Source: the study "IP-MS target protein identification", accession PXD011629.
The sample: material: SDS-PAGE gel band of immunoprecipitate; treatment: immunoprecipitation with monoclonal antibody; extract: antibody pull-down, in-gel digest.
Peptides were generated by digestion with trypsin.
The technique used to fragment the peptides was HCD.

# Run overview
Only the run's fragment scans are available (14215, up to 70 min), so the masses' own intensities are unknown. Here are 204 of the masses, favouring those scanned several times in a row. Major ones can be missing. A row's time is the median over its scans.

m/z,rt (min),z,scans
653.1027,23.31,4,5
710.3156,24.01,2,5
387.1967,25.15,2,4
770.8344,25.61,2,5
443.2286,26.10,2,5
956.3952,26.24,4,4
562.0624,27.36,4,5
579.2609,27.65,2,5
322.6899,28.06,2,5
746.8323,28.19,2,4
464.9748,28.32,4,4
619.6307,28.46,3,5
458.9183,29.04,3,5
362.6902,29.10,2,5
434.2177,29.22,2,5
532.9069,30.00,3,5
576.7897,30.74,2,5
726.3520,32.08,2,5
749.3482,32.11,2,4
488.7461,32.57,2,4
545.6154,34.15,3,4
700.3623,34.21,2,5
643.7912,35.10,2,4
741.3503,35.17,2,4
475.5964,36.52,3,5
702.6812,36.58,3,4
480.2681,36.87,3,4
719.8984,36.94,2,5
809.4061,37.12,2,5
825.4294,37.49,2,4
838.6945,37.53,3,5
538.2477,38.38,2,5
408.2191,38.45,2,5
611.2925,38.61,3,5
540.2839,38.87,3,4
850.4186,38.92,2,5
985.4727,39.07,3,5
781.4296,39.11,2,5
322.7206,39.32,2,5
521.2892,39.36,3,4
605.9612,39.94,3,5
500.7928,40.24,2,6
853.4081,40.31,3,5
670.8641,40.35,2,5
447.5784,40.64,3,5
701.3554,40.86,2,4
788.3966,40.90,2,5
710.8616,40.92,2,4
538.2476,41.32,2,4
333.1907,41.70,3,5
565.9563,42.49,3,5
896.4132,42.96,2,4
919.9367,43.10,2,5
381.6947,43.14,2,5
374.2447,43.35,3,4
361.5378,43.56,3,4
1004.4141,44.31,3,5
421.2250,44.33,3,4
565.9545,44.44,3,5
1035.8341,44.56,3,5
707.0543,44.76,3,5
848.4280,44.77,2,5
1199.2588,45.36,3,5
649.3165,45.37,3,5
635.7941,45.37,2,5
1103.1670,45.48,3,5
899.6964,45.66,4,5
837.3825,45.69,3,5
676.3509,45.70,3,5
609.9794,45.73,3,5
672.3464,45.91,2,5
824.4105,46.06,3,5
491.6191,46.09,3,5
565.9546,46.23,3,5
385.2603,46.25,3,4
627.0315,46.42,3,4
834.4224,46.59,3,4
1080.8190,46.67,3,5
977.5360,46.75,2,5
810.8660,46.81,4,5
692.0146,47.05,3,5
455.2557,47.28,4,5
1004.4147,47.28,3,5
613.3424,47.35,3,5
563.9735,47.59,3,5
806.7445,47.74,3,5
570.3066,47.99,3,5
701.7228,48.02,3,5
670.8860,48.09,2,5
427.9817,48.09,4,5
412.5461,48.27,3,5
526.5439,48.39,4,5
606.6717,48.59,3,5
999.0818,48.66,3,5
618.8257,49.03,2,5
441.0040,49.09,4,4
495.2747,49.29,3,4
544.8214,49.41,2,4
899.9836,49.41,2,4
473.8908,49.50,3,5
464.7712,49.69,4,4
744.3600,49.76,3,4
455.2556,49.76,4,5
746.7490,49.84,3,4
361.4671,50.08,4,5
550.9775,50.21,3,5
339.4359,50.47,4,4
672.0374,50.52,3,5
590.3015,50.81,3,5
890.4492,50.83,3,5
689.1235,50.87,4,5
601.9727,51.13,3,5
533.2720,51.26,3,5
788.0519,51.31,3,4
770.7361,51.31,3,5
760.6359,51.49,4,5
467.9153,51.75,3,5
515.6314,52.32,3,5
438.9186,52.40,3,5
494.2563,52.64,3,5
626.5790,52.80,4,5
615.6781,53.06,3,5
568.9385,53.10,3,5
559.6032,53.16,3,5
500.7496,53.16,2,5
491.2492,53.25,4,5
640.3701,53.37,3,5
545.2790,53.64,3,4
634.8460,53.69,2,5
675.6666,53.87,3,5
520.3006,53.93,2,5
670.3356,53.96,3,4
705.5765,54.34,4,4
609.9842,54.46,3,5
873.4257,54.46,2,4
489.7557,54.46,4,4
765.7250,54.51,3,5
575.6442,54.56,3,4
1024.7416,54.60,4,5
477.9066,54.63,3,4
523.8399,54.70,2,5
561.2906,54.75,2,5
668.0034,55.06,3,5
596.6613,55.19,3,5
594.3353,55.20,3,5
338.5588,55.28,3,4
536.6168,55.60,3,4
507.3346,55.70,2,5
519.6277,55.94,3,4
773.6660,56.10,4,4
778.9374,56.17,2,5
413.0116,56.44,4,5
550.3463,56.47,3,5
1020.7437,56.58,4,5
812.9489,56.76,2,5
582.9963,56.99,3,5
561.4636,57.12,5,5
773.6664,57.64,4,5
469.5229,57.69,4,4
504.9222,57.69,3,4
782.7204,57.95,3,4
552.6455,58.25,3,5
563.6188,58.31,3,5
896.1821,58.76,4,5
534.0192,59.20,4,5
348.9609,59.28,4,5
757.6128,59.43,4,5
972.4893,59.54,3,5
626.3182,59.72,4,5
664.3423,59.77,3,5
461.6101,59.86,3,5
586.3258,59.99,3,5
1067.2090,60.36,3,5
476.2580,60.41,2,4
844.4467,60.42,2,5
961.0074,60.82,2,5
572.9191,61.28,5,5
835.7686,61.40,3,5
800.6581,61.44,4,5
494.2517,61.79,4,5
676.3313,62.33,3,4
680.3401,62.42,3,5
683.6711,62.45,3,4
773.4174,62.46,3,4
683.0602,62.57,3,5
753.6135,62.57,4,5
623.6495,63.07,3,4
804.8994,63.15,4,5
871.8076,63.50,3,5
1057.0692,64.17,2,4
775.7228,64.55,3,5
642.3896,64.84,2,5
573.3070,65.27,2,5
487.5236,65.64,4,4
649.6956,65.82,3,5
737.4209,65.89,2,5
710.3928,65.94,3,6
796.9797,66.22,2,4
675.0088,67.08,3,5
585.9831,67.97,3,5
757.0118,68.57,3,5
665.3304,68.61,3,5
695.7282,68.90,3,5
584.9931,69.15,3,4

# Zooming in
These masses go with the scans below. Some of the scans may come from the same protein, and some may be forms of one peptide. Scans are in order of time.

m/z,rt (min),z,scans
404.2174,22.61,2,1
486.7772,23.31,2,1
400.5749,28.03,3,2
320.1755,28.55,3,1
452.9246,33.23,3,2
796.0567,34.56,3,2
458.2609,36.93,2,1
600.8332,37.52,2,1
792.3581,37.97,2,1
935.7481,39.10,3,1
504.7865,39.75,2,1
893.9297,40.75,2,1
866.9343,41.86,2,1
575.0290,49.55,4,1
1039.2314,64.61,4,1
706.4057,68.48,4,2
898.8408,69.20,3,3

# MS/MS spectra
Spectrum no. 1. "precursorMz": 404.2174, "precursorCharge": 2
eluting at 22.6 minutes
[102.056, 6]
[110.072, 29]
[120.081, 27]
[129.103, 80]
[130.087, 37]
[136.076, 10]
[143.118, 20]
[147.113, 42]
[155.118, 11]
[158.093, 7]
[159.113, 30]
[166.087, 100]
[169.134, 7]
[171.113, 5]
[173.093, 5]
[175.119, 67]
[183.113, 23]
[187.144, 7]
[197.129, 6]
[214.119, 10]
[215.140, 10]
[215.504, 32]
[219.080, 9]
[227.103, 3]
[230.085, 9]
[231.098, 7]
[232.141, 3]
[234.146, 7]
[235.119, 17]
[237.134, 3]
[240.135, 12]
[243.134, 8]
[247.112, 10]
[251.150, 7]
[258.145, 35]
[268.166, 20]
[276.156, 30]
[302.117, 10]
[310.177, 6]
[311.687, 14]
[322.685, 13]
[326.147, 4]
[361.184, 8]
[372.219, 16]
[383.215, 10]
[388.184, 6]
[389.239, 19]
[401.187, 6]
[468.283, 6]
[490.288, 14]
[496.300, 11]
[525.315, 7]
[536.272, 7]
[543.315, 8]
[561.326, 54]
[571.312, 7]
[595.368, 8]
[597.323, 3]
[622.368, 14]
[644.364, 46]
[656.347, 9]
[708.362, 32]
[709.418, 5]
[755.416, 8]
Peak identities: y1 +K = 147.113 | y2 +E = 276.156 | y3 +I = 389.239 | y4 +T = 490.288 | y5 +A = 561.326 | y6 +M(ox) = 708.362 | b2 +VM(ox) = 247.112 | y1-18 = 129.103 | y1-17 = 130.087 | y2-18 = 258.145 | y4-17(2+) = 237.134 | y5-18 = 543.315 | y6-64 = 644.364 | b2-64 = 183.113 | b4-18 = 401.187 | b5-64 = 468.283 | b6-64 = 597.323 | parent-64(2+) = 372.219 | immonium E = 102.056
Shortlist:
* VM(ox)ATIEK | confident

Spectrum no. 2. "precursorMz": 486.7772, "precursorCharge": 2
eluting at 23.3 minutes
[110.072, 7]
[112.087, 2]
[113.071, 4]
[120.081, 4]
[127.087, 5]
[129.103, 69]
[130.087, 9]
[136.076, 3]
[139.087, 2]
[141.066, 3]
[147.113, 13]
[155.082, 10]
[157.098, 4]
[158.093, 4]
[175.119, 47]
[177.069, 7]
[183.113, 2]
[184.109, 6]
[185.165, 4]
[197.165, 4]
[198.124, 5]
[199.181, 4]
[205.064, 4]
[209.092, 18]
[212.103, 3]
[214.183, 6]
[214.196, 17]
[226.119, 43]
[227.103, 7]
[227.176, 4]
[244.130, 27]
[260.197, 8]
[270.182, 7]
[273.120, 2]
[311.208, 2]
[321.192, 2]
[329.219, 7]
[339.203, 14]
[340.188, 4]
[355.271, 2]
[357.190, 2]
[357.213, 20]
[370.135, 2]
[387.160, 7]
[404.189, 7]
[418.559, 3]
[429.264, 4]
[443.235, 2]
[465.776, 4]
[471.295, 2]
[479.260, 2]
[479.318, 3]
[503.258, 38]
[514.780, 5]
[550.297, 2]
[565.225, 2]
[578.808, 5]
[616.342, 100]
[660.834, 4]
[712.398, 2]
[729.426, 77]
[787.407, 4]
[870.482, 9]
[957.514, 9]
Peak identities: y1 +R = 175.119 | y3 +ND = 404.189 | y4 +V = 503.258 | y5 +I = 616.342 | y6 +I = 729.426 | y7(2+) +K = 429.264 | b2 +DK = 244.130 | b3 +I = 357.213 | y1-17 = 158.093 | y2-17 = 273.120 | y3-17 = 387.160 | y6-17 = 712.398 | b2-18 = 226.119 | b2-17 = 227.103 | b3-18 = 339.203 | b3-17 = 340.188 | a3 = 329.219 | int II-28 = 199.181 | int II = 227.176 | int KII = 355.271 | immonium R-17 = 112.087
Shortlist:
* DKIIVNDR | confident

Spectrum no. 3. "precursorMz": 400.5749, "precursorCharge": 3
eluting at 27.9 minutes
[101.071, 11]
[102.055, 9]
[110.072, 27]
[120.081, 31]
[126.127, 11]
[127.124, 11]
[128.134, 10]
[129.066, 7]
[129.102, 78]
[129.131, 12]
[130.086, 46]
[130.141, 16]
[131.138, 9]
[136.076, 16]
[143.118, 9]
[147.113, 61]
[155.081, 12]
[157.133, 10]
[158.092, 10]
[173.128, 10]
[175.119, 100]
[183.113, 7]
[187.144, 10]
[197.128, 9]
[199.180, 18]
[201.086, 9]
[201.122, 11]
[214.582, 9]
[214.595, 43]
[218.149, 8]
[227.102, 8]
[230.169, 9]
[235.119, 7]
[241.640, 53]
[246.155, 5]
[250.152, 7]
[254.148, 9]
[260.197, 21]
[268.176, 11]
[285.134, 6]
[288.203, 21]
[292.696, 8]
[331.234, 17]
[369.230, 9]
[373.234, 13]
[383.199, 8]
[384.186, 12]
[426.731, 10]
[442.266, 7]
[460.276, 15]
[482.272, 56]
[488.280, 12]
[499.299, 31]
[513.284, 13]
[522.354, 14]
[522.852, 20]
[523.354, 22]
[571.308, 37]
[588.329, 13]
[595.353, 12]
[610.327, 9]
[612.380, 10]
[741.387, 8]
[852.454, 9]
Peak identities: y1 +K = 147.113 | y2 +L = 260.197 | y3 +A = 331.234 | y4 +E = 460.276 | b4 = 499.299 | b4(2+) = 250.152 | b5 +I = 612.380 | y1-18 = 129.102 | y1-17 = 130.086 | y4-18 = 442.266 | y5-17 = 571.308 | b2-17 = 268.176 | b4-17 = 482.272 | b4-17(2+) = 241.640 | b5-17 = 595.353 | b7-17 = 852.454 | b7-17(2+) = 426.731 | immonium Q = 101.071 | immonium E = 102.055
Shortlist:
* KRVDIQEALK | confident

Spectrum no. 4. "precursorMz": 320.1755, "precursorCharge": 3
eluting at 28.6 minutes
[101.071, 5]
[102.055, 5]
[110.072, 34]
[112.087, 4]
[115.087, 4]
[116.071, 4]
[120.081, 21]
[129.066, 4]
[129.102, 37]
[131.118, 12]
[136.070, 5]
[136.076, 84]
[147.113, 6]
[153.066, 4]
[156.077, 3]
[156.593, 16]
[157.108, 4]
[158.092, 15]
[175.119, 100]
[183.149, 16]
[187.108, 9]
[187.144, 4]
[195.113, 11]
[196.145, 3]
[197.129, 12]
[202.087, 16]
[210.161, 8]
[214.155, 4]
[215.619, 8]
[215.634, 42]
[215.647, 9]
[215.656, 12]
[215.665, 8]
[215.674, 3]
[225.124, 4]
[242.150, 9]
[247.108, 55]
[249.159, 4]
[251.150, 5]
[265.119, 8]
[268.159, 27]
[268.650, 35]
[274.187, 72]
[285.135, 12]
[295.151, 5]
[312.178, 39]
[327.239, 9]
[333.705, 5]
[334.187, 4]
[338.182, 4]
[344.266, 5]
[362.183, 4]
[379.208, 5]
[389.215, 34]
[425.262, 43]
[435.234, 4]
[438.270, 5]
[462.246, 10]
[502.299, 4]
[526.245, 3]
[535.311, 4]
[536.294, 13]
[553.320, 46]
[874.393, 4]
Peak identities: y1 +R = 175.119 | y2 +H = 312.178 | y2(2+) = 156.593 | y3 +L = 425.262 | y4 +Q = 553.320 | y5(2+) +I = 333.705 | y1-18 = 157.108 | y1-17 = 158.092 | y2-17 = 295.151 | y4-18 = 535.311 | y4-17 = 536.294 | y4-17(2+) = 268.650 | a1 = 102.055 | a2 = 265.119 | int IQ-28 = 214.155 | int IQ = 242.150 | int LH = 251.150 | int QLH = 379.208 | immonium Q = 101.071 | immonium H = 110.072 | immonium R-17 = 112.087 | immonium Y = 136.076
Shortlist:
* EYIQLHR | likely
* EYLQLHR | unlikely
The I/L forms fit the peaks equally well.

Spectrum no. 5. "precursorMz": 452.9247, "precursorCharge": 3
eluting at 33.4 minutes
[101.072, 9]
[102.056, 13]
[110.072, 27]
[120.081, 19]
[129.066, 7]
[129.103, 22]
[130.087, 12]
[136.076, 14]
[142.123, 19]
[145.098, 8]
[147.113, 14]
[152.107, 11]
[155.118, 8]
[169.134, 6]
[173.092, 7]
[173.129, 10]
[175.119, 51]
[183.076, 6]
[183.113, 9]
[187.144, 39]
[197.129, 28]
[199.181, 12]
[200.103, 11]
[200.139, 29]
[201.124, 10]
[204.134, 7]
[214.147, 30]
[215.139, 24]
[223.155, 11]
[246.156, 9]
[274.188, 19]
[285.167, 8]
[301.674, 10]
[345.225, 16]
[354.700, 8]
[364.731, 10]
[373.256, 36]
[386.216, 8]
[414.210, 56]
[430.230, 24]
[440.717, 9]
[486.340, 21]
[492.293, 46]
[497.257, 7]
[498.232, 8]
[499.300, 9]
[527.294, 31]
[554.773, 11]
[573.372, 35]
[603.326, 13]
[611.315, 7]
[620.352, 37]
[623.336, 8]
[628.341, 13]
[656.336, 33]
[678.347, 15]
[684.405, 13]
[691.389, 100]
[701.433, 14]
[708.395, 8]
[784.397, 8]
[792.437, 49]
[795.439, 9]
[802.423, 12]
Peak identities: y1 +R = 175.119 | y2 +V = 274.188 | y3 +V = 373.256 | y4 +L = 486.340 | y5 +S = 573.372 | y6 +Q = 701.433 | b2 +RQ = 285.167 | b3 +E = 414.210 | b4 +L = 527.294 | b5 +E = 656.336 | b6 +Q = 784.397 | y6-17 = 684.405 | a3 = 386.216 | a4 = 499.300 | a5 = 628.341 | immonium Q = 101.072 | immonium E = 102.056
Shortlist:
* RQELEQSLVVR | confident

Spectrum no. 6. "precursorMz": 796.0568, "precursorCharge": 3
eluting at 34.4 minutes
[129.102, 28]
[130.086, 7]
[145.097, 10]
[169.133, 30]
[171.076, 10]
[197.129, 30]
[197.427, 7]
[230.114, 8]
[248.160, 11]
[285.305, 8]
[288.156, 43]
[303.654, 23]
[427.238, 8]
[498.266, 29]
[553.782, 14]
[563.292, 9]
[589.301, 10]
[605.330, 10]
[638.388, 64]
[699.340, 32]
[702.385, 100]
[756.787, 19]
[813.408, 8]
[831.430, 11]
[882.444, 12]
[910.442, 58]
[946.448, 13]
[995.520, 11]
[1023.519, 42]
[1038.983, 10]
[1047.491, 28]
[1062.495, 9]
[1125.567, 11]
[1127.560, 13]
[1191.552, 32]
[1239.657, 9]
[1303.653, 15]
Peak identities: y2 +TK = 248.160 | y5 +PM(ox)L = 605.330 | y6 +P = 702.385 | y7 +E = 831.430 | y8 +D = 946.448 | y9 +T = 1047.491 | y11 +GS = 1191.552 | b6 = 699.340 | b9 +PGG = 910.442 | b10 +I = 1023.519 | y1-18 = 129.102 | y1-17 = 130.086 | y6-64 = 638.388 | y7-18 = 813.408 | y11-64 = 1127.560 | b11-18(2+) = 553.782 | b12-18(2+) = 589.301 | a9 = 882.444 | a10 = 995.520 | int TAG = 230.114
Shortlist:
* LGQERDPGGITAGSTDEPPM(ox)LTK | probable

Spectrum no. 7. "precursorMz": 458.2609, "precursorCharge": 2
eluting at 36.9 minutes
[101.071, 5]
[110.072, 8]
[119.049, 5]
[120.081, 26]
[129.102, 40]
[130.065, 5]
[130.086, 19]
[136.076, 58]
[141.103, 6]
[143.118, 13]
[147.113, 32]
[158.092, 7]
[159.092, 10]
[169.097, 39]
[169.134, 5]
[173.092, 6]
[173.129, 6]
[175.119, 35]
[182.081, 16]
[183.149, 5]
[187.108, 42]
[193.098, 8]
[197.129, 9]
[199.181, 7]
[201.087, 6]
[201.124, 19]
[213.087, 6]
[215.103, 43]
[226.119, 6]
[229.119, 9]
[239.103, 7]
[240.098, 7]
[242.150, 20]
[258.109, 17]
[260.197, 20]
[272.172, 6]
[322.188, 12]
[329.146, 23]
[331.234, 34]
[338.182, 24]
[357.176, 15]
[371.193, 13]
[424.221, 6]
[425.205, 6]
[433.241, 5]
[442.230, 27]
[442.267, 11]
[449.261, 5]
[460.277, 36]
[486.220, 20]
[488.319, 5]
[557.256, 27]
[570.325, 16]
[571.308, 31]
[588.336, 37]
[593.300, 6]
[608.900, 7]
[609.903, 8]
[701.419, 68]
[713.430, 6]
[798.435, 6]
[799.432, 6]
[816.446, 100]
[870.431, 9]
Against scan 3, this peptide measures about 284.20 Da lighter. Recurring here: scan 3's y1, y2, y3 and y4. Shifted by that mass: that scan's b4 to 215.103 (b2 here).
Peak identities: y1 +K = 147.113 | y2 +L = 260.197 | y3 +A = 331.234 | y4 +E = 460.277 | y5 +Q = 588.336 | y6 +I = 701.419 | y7 +D = 816.446 | b2 +VD = 215.103 | y1-18 = 129.102 | y1-17 = 130.086 | y4-18 = 442.267 | y5-18 = 570.325 | y5-17 = 571.308 | y7-18 = 798.435 | a2 = 187.108 | int EA-28 = 173.092 | int EA = 201.087 | int DI-28 = 201.124 | int DI = 229.119 | int QE-18 = 240.098 | int IQ = 242.150 | int QE = 258.109 | int QEA = 329.146 | int DIQ = 357.176 | int IQE = 371.193 | int IQEA = 442.230 | int DIQE = 486.220 | immonium Q = 101.071
Shortlist:
* VDIQEALK | confident

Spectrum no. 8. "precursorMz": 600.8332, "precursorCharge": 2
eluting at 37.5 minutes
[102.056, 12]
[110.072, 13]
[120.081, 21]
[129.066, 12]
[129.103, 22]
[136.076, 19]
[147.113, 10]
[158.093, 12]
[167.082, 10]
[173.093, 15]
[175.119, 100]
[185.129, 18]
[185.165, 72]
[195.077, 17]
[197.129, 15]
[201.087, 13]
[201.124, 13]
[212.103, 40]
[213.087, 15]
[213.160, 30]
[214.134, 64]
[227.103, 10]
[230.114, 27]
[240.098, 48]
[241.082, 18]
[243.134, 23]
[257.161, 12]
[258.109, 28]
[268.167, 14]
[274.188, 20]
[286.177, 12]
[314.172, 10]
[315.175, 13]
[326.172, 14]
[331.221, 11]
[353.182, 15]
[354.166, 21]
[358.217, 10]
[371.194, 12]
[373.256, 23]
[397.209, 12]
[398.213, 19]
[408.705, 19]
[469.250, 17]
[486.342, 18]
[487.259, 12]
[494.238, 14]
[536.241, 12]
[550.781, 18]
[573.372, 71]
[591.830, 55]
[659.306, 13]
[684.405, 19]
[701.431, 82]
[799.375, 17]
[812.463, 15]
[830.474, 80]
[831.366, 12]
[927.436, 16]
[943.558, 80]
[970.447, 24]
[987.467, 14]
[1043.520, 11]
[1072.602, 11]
Compared with scan 5, the neutral mass is about 156.10 Da lighter. Shared peaks include that scan's y1, y2, y3, y4, y5 and y6. Shifted by that mass: scan 5's b3 to 258.109 (b2 here), b4 to 371.194 (b3 here).
Peak identities: y1 +R = 175.119 | y2 +V = 274.188 | y3 +V = 373.256 | y4 +L = 486.342 | y5 +S = 573.372 | y6 +Q = 701.431 | y7 +E = 830.474 | y8 +L = 943.558 | y9 +E = 1072.602 | b2 +QE = 258.109 | b3 +L = 371.194 | y1-17 = 158.093 | y2-17 = 257.161 | y6-17 = 684.405 | y7-18 = 812.463 | b2-18 = 240.098 | b2-17 = 241.082 | b3-18 = 353.182 | b3-17 = 354.166 | a2 = 230.114 | parent-18(2+) = 591.830 | int LV-28 = 185.165 | int SL = 201.124 | int LV = 213.160 | int EL = 243.134 | immonium E = 102.056
Shortlist:
* QELEQSLVVR | confident

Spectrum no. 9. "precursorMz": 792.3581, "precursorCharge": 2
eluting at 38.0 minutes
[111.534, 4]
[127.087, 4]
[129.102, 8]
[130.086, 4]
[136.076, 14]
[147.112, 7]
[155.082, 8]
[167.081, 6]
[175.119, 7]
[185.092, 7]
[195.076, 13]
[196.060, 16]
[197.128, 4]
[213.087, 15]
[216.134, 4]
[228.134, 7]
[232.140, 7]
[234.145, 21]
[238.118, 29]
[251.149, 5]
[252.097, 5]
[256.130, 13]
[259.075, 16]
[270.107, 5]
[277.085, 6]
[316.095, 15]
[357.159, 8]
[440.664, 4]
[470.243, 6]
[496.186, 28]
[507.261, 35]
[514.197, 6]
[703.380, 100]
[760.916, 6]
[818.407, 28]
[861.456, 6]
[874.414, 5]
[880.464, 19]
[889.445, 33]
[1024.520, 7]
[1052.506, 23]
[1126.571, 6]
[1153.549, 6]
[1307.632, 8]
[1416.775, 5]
Peak identities: none made
Shortlist: none found

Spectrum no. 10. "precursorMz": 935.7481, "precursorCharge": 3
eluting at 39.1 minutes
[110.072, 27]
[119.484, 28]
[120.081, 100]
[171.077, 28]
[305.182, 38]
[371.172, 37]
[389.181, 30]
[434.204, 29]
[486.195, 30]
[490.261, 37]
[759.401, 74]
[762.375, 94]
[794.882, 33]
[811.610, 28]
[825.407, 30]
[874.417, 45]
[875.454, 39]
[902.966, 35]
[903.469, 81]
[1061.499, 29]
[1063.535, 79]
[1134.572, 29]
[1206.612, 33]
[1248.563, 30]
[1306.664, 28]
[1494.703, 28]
Peak identities: none made
Shortlist: no reliable match
Some peaks fit a peptide that may have been co-isolated: QGTFC(cam)VDC(cam)ETYHTAASTLGSQGQTGK (3+), giving y3 = 305.182 | b4 = 434.204 | y5 = 490.261 | y8 = 762.375 | y9 = 875.454 | y11 = 1063.535 | y12 = 1134.572 | y14 = 1306.664

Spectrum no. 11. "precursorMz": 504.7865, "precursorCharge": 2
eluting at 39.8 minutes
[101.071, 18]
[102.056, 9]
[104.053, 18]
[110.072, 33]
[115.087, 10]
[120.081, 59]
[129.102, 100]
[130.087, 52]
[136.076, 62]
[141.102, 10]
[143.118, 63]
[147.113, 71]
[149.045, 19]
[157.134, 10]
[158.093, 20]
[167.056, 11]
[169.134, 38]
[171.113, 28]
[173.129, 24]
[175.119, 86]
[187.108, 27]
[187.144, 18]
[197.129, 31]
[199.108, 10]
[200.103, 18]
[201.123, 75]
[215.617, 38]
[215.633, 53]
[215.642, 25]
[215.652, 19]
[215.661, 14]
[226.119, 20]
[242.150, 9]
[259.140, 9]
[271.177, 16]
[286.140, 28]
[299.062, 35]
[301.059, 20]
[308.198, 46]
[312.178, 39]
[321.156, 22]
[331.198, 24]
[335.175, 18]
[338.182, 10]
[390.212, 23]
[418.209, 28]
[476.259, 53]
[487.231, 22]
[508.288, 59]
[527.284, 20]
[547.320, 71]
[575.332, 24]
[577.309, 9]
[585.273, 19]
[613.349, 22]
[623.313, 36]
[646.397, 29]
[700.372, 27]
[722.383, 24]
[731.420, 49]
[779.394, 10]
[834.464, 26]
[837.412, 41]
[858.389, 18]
Peak identities: y1 +K = 147.113 | y3 +GM = 335.175 | b5 = 575.332 | b7 +VG = 731.420 | y1-18 = 129.102 | y1-17 = 130.087 | immonium M = 104.053 | immonium F = 120.081
Shortlist:
* RGFTLVGMK | confident

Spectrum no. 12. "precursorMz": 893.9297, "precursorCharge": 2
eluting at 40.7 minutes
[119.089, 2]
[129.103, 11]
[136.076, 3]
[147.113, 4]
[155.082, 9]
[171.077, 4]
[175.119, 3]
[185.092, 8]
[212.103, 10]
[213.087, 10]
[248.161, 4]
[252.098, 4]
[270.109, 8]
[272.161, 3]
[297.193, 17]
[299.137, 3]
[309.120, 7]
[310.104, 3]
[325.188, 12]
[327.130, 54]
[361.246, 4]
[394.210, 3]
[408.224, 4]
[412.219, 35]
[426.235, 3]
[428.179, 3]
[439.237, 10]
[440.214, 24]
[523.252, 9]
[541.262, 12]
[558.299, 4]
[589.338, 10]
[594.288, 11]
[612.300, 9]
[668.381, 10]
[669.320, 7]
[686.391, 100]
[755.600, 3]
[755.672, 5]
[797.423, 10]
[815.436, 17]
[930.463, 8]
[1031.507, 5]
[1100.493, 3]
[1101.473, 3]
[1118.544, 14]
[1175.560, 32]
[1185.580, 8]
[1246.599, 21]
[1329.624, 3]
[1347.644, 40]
Peak identities: y1 +K = 147.113 | y2 +T = 248.161 | y3 +L = 361.246 | y5 +PM = 589.338 | y6 +P = 686.391 | y7 +E = 815.436 | y8 +D = 930.463 | y9 +T = 1031.507 | y10 +S = 1118.544 | y11 +G = 1175.560 | y12 +A = 1246.599 | y13 +T = 1347.644 | b2 +DP = 213.087 | b3 +G = 270.109 | b4 +G = 327.130 | b5 +I = 440.214 | b6 +T = 541.262 | b7 +A = 612.300 | b8 +G = 669.320 | b12 = 1101.473 | y1-18 = 129.103 | y6-18 = 668.381 | y7-18 = 797.423 | y13-18 = 1329.624 | b3-18 = 252.098 | b4-18 = 309.120 | b6-18 = 523.252 | b7-18 = 594.288 | a2 = 185.092 | a4 = 299.137 | a5 = 412.219 | int PG = 155.082 | int PGG = 212.103 | int GIT = 272.161 | int PGGI = 325.188 | int PGGIT = 426.235 | int PPML = 439.237
Shortlist:
* DPGGITAGSTDEPPMLTK | confident

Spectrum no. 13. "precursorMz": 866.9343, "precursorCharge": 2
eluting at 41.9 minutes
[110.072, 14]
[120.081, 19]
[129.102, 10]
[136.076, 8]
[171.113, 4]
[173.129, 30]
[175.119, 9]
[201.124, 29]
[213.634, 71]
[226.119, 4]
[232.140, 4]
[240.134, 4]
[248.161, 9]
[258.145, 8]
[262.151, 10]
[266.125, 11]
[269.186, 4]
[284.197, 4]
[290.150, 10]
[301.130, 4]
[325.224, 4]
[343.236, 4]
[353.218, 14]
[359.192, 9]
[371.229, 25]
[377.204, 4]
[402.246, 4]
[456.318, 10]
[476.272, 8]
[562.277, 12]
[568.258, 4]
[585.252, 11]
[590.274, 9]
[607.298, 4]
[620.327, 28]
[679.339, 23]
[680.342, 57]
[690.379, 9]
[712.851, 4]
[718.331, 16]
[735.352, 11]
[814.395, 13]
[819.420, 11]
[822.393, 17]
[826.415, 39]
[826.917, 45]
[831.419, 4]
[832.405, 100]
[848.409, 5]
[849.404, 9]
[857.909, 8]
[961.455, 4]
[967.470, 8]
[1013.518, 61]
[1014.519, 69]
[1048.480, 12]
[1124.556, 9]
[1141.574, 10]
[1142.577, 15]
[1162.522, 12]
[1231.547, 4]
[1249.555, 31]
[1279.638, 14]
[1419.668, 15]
Peak identities: y2 +TK = 248.161 | y3 +E = 377.204 | y4 +V = 476.272 | y6 +GS = 620.327 | y7 +N(deam) = 735.352 | y8 +P = 832.405 | y9 +E = 961.455 | y10 +S = 1048.480 | y11 +N = 1162.522 | y12 +S = 1249.555 | y14 +GL = 1419.668 | b2 +SL = 201.124 | b4 +LG = 371.229 | y1-18 = 129.102 | y3-18 = 359.192 | y7-17 = 718.331 | y8-18 = 814.395 | y12-18 = 1231.547 | b4-18 = 353.218 | a2 = 173.129 | a4 = 343.236 | int GLS-18 = 240.134 | int GLS = 258.145 | int LLG = 284.197 | int PN(deam)GSVE = 585.252
Shortlist:
* SLLGLSNSEPN(deam)GSVETK | confident

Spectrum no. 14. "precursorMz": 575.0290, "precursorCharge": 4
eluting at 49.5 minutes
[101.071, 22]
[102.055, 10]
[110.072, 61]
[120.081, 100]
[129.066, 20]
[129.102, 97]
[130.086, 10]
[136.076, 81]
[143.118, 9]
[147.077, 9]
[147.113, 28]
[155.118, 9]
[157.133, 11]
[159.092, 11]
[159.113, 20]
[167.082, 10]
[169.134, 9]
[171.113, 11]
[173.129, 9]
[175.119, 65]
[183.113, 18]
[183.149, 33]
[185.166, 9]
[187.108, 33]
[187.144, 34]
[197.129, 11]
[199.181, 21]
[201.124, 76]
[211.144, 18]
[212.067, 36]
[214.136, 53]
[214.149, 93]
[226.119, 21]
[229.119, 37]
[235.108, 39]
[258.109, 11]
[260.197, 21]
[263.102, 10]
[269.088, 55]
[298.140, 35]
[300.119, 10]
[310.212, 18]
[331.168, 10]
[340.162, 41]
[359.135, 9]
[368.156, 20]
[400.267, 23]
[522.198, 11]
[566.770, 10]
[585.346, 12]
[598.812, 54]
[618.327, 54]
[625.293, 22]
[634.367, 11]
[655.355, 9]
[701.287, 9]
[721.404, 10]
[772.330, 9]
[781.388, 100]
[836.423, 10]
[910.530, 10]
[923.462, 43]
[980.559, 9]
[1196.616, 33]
Peak identities: y1 +K = 147.113 | y9 = 923.462 | b10(2+) = 566.770 | y1-18 = 129.102 | y1-17 = 130.086 | b2-17 = 226.119 | immonium Q = 101.071 | immonium E = 102.055 | immonium F = 120.081 | immonium W = 159.092
Shortlist:
* KNLFEGGEAWNQNSAKAMSSK | possible

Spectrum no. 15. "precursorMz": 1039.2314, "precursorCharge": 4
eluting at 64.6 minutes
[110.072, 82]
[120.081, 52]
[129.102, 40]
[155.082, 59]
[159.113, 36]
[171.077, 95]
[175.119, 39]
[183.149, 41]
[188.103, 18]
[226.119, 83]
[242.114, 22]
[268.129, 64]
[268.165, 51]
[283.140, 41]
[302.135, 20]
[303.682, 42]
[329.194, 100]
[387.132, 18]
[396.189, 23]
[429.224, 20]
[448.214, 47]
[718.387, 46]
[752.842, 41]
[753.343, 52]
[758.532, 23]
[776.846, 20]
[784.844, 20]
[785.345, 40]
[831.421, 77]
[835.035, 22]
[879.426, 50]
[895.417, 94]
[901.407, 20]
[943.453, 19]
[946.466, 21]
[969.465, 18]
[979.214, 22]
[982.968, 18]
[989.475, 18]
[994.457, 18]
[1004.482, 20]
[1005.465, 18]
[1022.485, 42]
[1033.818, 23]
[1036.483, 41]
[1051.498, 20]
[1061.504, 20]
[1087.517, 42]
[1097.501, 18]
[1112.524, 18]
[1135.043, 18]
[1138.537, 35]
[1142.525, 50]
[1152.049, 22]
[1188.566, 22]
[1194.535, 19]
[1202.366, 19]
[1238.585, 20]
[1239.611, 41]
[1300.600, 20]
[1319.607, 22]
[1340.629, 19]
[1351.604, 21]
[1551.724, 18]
Peak identities: none made
Shortlist: unknown

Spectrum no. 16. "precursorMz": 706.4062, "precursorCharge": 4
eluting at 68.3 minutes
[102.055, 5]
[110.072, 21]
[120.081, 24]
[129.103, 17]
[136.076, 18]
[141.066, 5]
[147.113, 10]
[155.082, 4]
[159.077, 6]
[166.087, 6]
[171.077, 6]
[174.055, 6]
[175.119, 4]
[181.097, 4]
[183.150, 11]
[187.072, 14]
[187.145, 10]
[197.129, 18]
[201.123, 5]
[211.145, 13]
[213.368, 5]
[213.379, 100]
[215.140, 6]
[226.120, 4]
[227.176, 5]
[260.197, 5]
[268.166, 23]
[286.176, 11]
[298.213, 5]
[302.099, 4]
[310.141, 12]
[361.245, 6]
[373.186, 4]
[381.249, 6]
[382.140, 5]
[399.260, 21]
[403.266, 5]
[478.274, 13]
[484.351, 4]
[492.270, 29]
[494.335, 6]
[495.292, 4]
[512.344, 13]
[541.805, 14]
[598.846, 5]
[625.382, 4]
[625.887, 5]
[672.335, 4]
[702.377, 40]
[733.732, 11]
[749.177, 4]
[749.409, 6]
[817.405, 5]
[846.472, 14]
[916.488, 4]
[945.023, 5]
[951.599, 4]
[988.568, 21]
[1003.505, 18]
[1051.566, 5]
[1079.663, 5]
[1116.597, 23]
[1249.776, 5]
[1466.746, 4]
Peak identities: y1 +K = 147.113 | y3 +QK = 403.266 | y6 +PSD = 702.377 | y7 +D = 817.405 | y9 +SV = 1003.505 | y10 +I = 1116.597 | y13 +NHV = 1466.746 | y17(2+) = 945.023 | y23(3+) = 846.472 | b2 +LT = 215.140 | b3 +A = 286.176 | b4 +L = 399.260 | b5 +L = 512.344 | y1-18 = 129.103 | b2-18 = 197.129 | b3-18 = 268.166 | b4-18 = 381.249 | b5-18 = 494.335 | a2 = 187.145 | a5 = 484.351 | int ALL = 298.213 | int PPD = 310.141 | immonium H = 110.072
Shortlist:
* LTALLLPPDPIVINHVISVDPSDQKK | confident

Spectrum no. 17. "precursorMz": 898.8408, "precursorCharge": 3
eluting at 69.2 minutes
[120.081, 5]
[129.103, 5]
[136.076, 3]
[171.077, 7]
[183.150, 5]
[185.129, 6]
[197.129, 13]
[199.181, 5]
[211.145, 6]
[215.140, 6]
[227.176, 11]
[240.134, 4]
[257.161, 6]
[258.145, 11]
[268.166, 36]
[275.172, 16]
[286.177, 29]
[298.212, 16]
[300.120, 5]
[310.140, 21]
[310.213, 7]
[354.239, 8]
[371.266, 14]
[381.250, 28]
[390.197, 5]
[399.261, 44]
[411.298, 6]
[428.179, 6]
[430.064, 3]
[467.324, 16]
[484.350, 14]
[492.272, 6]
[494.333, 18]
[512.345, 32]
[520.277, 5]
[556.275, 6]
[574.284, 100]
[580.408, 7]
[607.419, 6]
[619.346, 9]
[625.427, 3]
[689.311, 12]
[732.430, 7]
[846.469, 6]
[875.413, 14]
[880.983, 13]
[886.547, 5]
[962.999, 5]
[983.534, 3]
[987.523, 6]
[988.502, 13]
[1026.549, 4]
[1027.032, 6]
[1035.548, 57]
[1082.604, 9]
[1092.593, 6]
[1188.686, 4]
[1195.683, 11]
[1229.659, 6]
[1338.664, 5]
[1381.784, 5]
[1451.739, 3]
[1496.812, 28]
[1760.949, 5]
Relative to scan 16, the neutral mass is about 128.10 Da lighter. Recurring here: scan 16's b2, b3, b4 and b5. Moved by the same mass: that scan's y3 to 275.172 (y2 here), y6 to 574.284 (y5 here), y7 to 689.311 (y6 here), y9 to 875.413 (y8 here), y10 to 988.502 (y9 here).
Peak identities: y2 +QK = 275.172 | y3 +D = 390.197 | y5 +PS = 574.284 | y6 +D = 689.311 | y8 +SV = 875.413 | y9 +I = 988.502 | y12 +NHV = 1338.664 | y13 +I = 1451.739 | y16 +PIV = 1760.949 | y16(2+) = 880.983 | y19(2+) +PPD = 1035.548 | b2 +LT = 215.140 | b3 +A = 286.177 | b4 +L = 399.261 | b5 +L = 512.345 | b6 +L = 625.427 | y1-18 = 129.103 | y2-18 = 257.161 | y2-17 = 258.145 | y5-18 = 556.275 | y19-18(2+) = 1026.549 | y19-17(2+) = 1027.032 | b2-18 = 197.129 | b3-18 = 268.166 | b4-18 = 381.250 | b5-18 = 494.333 | b6-18 = 607.419 | a4 = 371.266 | a5 = 484.350 | int LP-28 = 183.150 | int AL = 185.129 | int LL-28 = 199.181 | int LP = 211.145 | int LL = 227.176 | int ALL = 298.212 | int DPS = 300.120 | int PPD = 310.140 | int PIV = 310.213 | int ALLL = 411.298 | int PSDQ = 428.179 | int PPDPI = 520.277 | int PPDPIV = 619.346
Shortlist:
* LTALLLPPDPIVINHVISVDPSDQK | confident

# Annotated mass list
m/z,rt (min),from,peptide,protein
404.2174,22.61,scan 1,VM(ox)ATIEK,BCL7C
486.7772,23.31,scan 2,DKIIVNDR,RTCB
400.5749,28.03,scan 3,KRVDIQEALK,SMARCD3
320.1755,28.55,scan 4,EYIQLHR (I or L uncertain),VWA8
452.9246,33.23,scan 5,RQELEQSLVVR,SMARCD3
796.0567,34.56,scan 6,LGQERDPGGITAGSTDEPPM(ox)LTK,BCL7C
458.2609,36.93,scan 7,VDIQEALK,SMARCD3
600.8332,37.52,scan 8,QELEQSLVVR,SMARCD3
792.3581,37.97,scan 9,unknown,-
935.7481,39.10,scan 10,unknown,-
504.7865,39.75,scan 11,RGFTLVGMK,NME4
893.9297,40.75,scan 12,DPGGITAGSTDEPPMLTK,BCL7C
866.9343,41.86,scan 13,SLLGLSNSEPN(deam)GSVETK,STRN3
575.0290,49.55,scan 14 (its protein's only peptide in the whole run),KNLFEGGEAWNQNSAKAMSSK (uncertain),"lsp1b, if the peptide is right (rests on one peptide)"
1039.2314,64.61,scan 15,unknown,-
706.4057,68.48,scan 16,LTALLLPPDPIVINHVISVDPSDQKK,SMARCD3
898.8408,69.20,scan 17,LTALLLPPDPIVINHVISVDPSDQK,SMARCD3

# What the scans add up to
- Scans 1, 6 and 12: 3 peptides of B-cell CLL/lymphoma 7 protein family member C (BCL7C, Q8WUZ0, Homo sapiens). These scans cover residues 21-27 and 143-165 of its 217 residues.
- Scans 3, 5, 7, 8, 16 and 17: 6 peptides of SWI/SNF-related matrix-associated actin-dependent regulator of chromatin subfamily D member 3 (SMARCD3, Q6STE5, Homo sapiens). These scans cover residues 139-148, 329-354 and 471-481 of its 483 residues.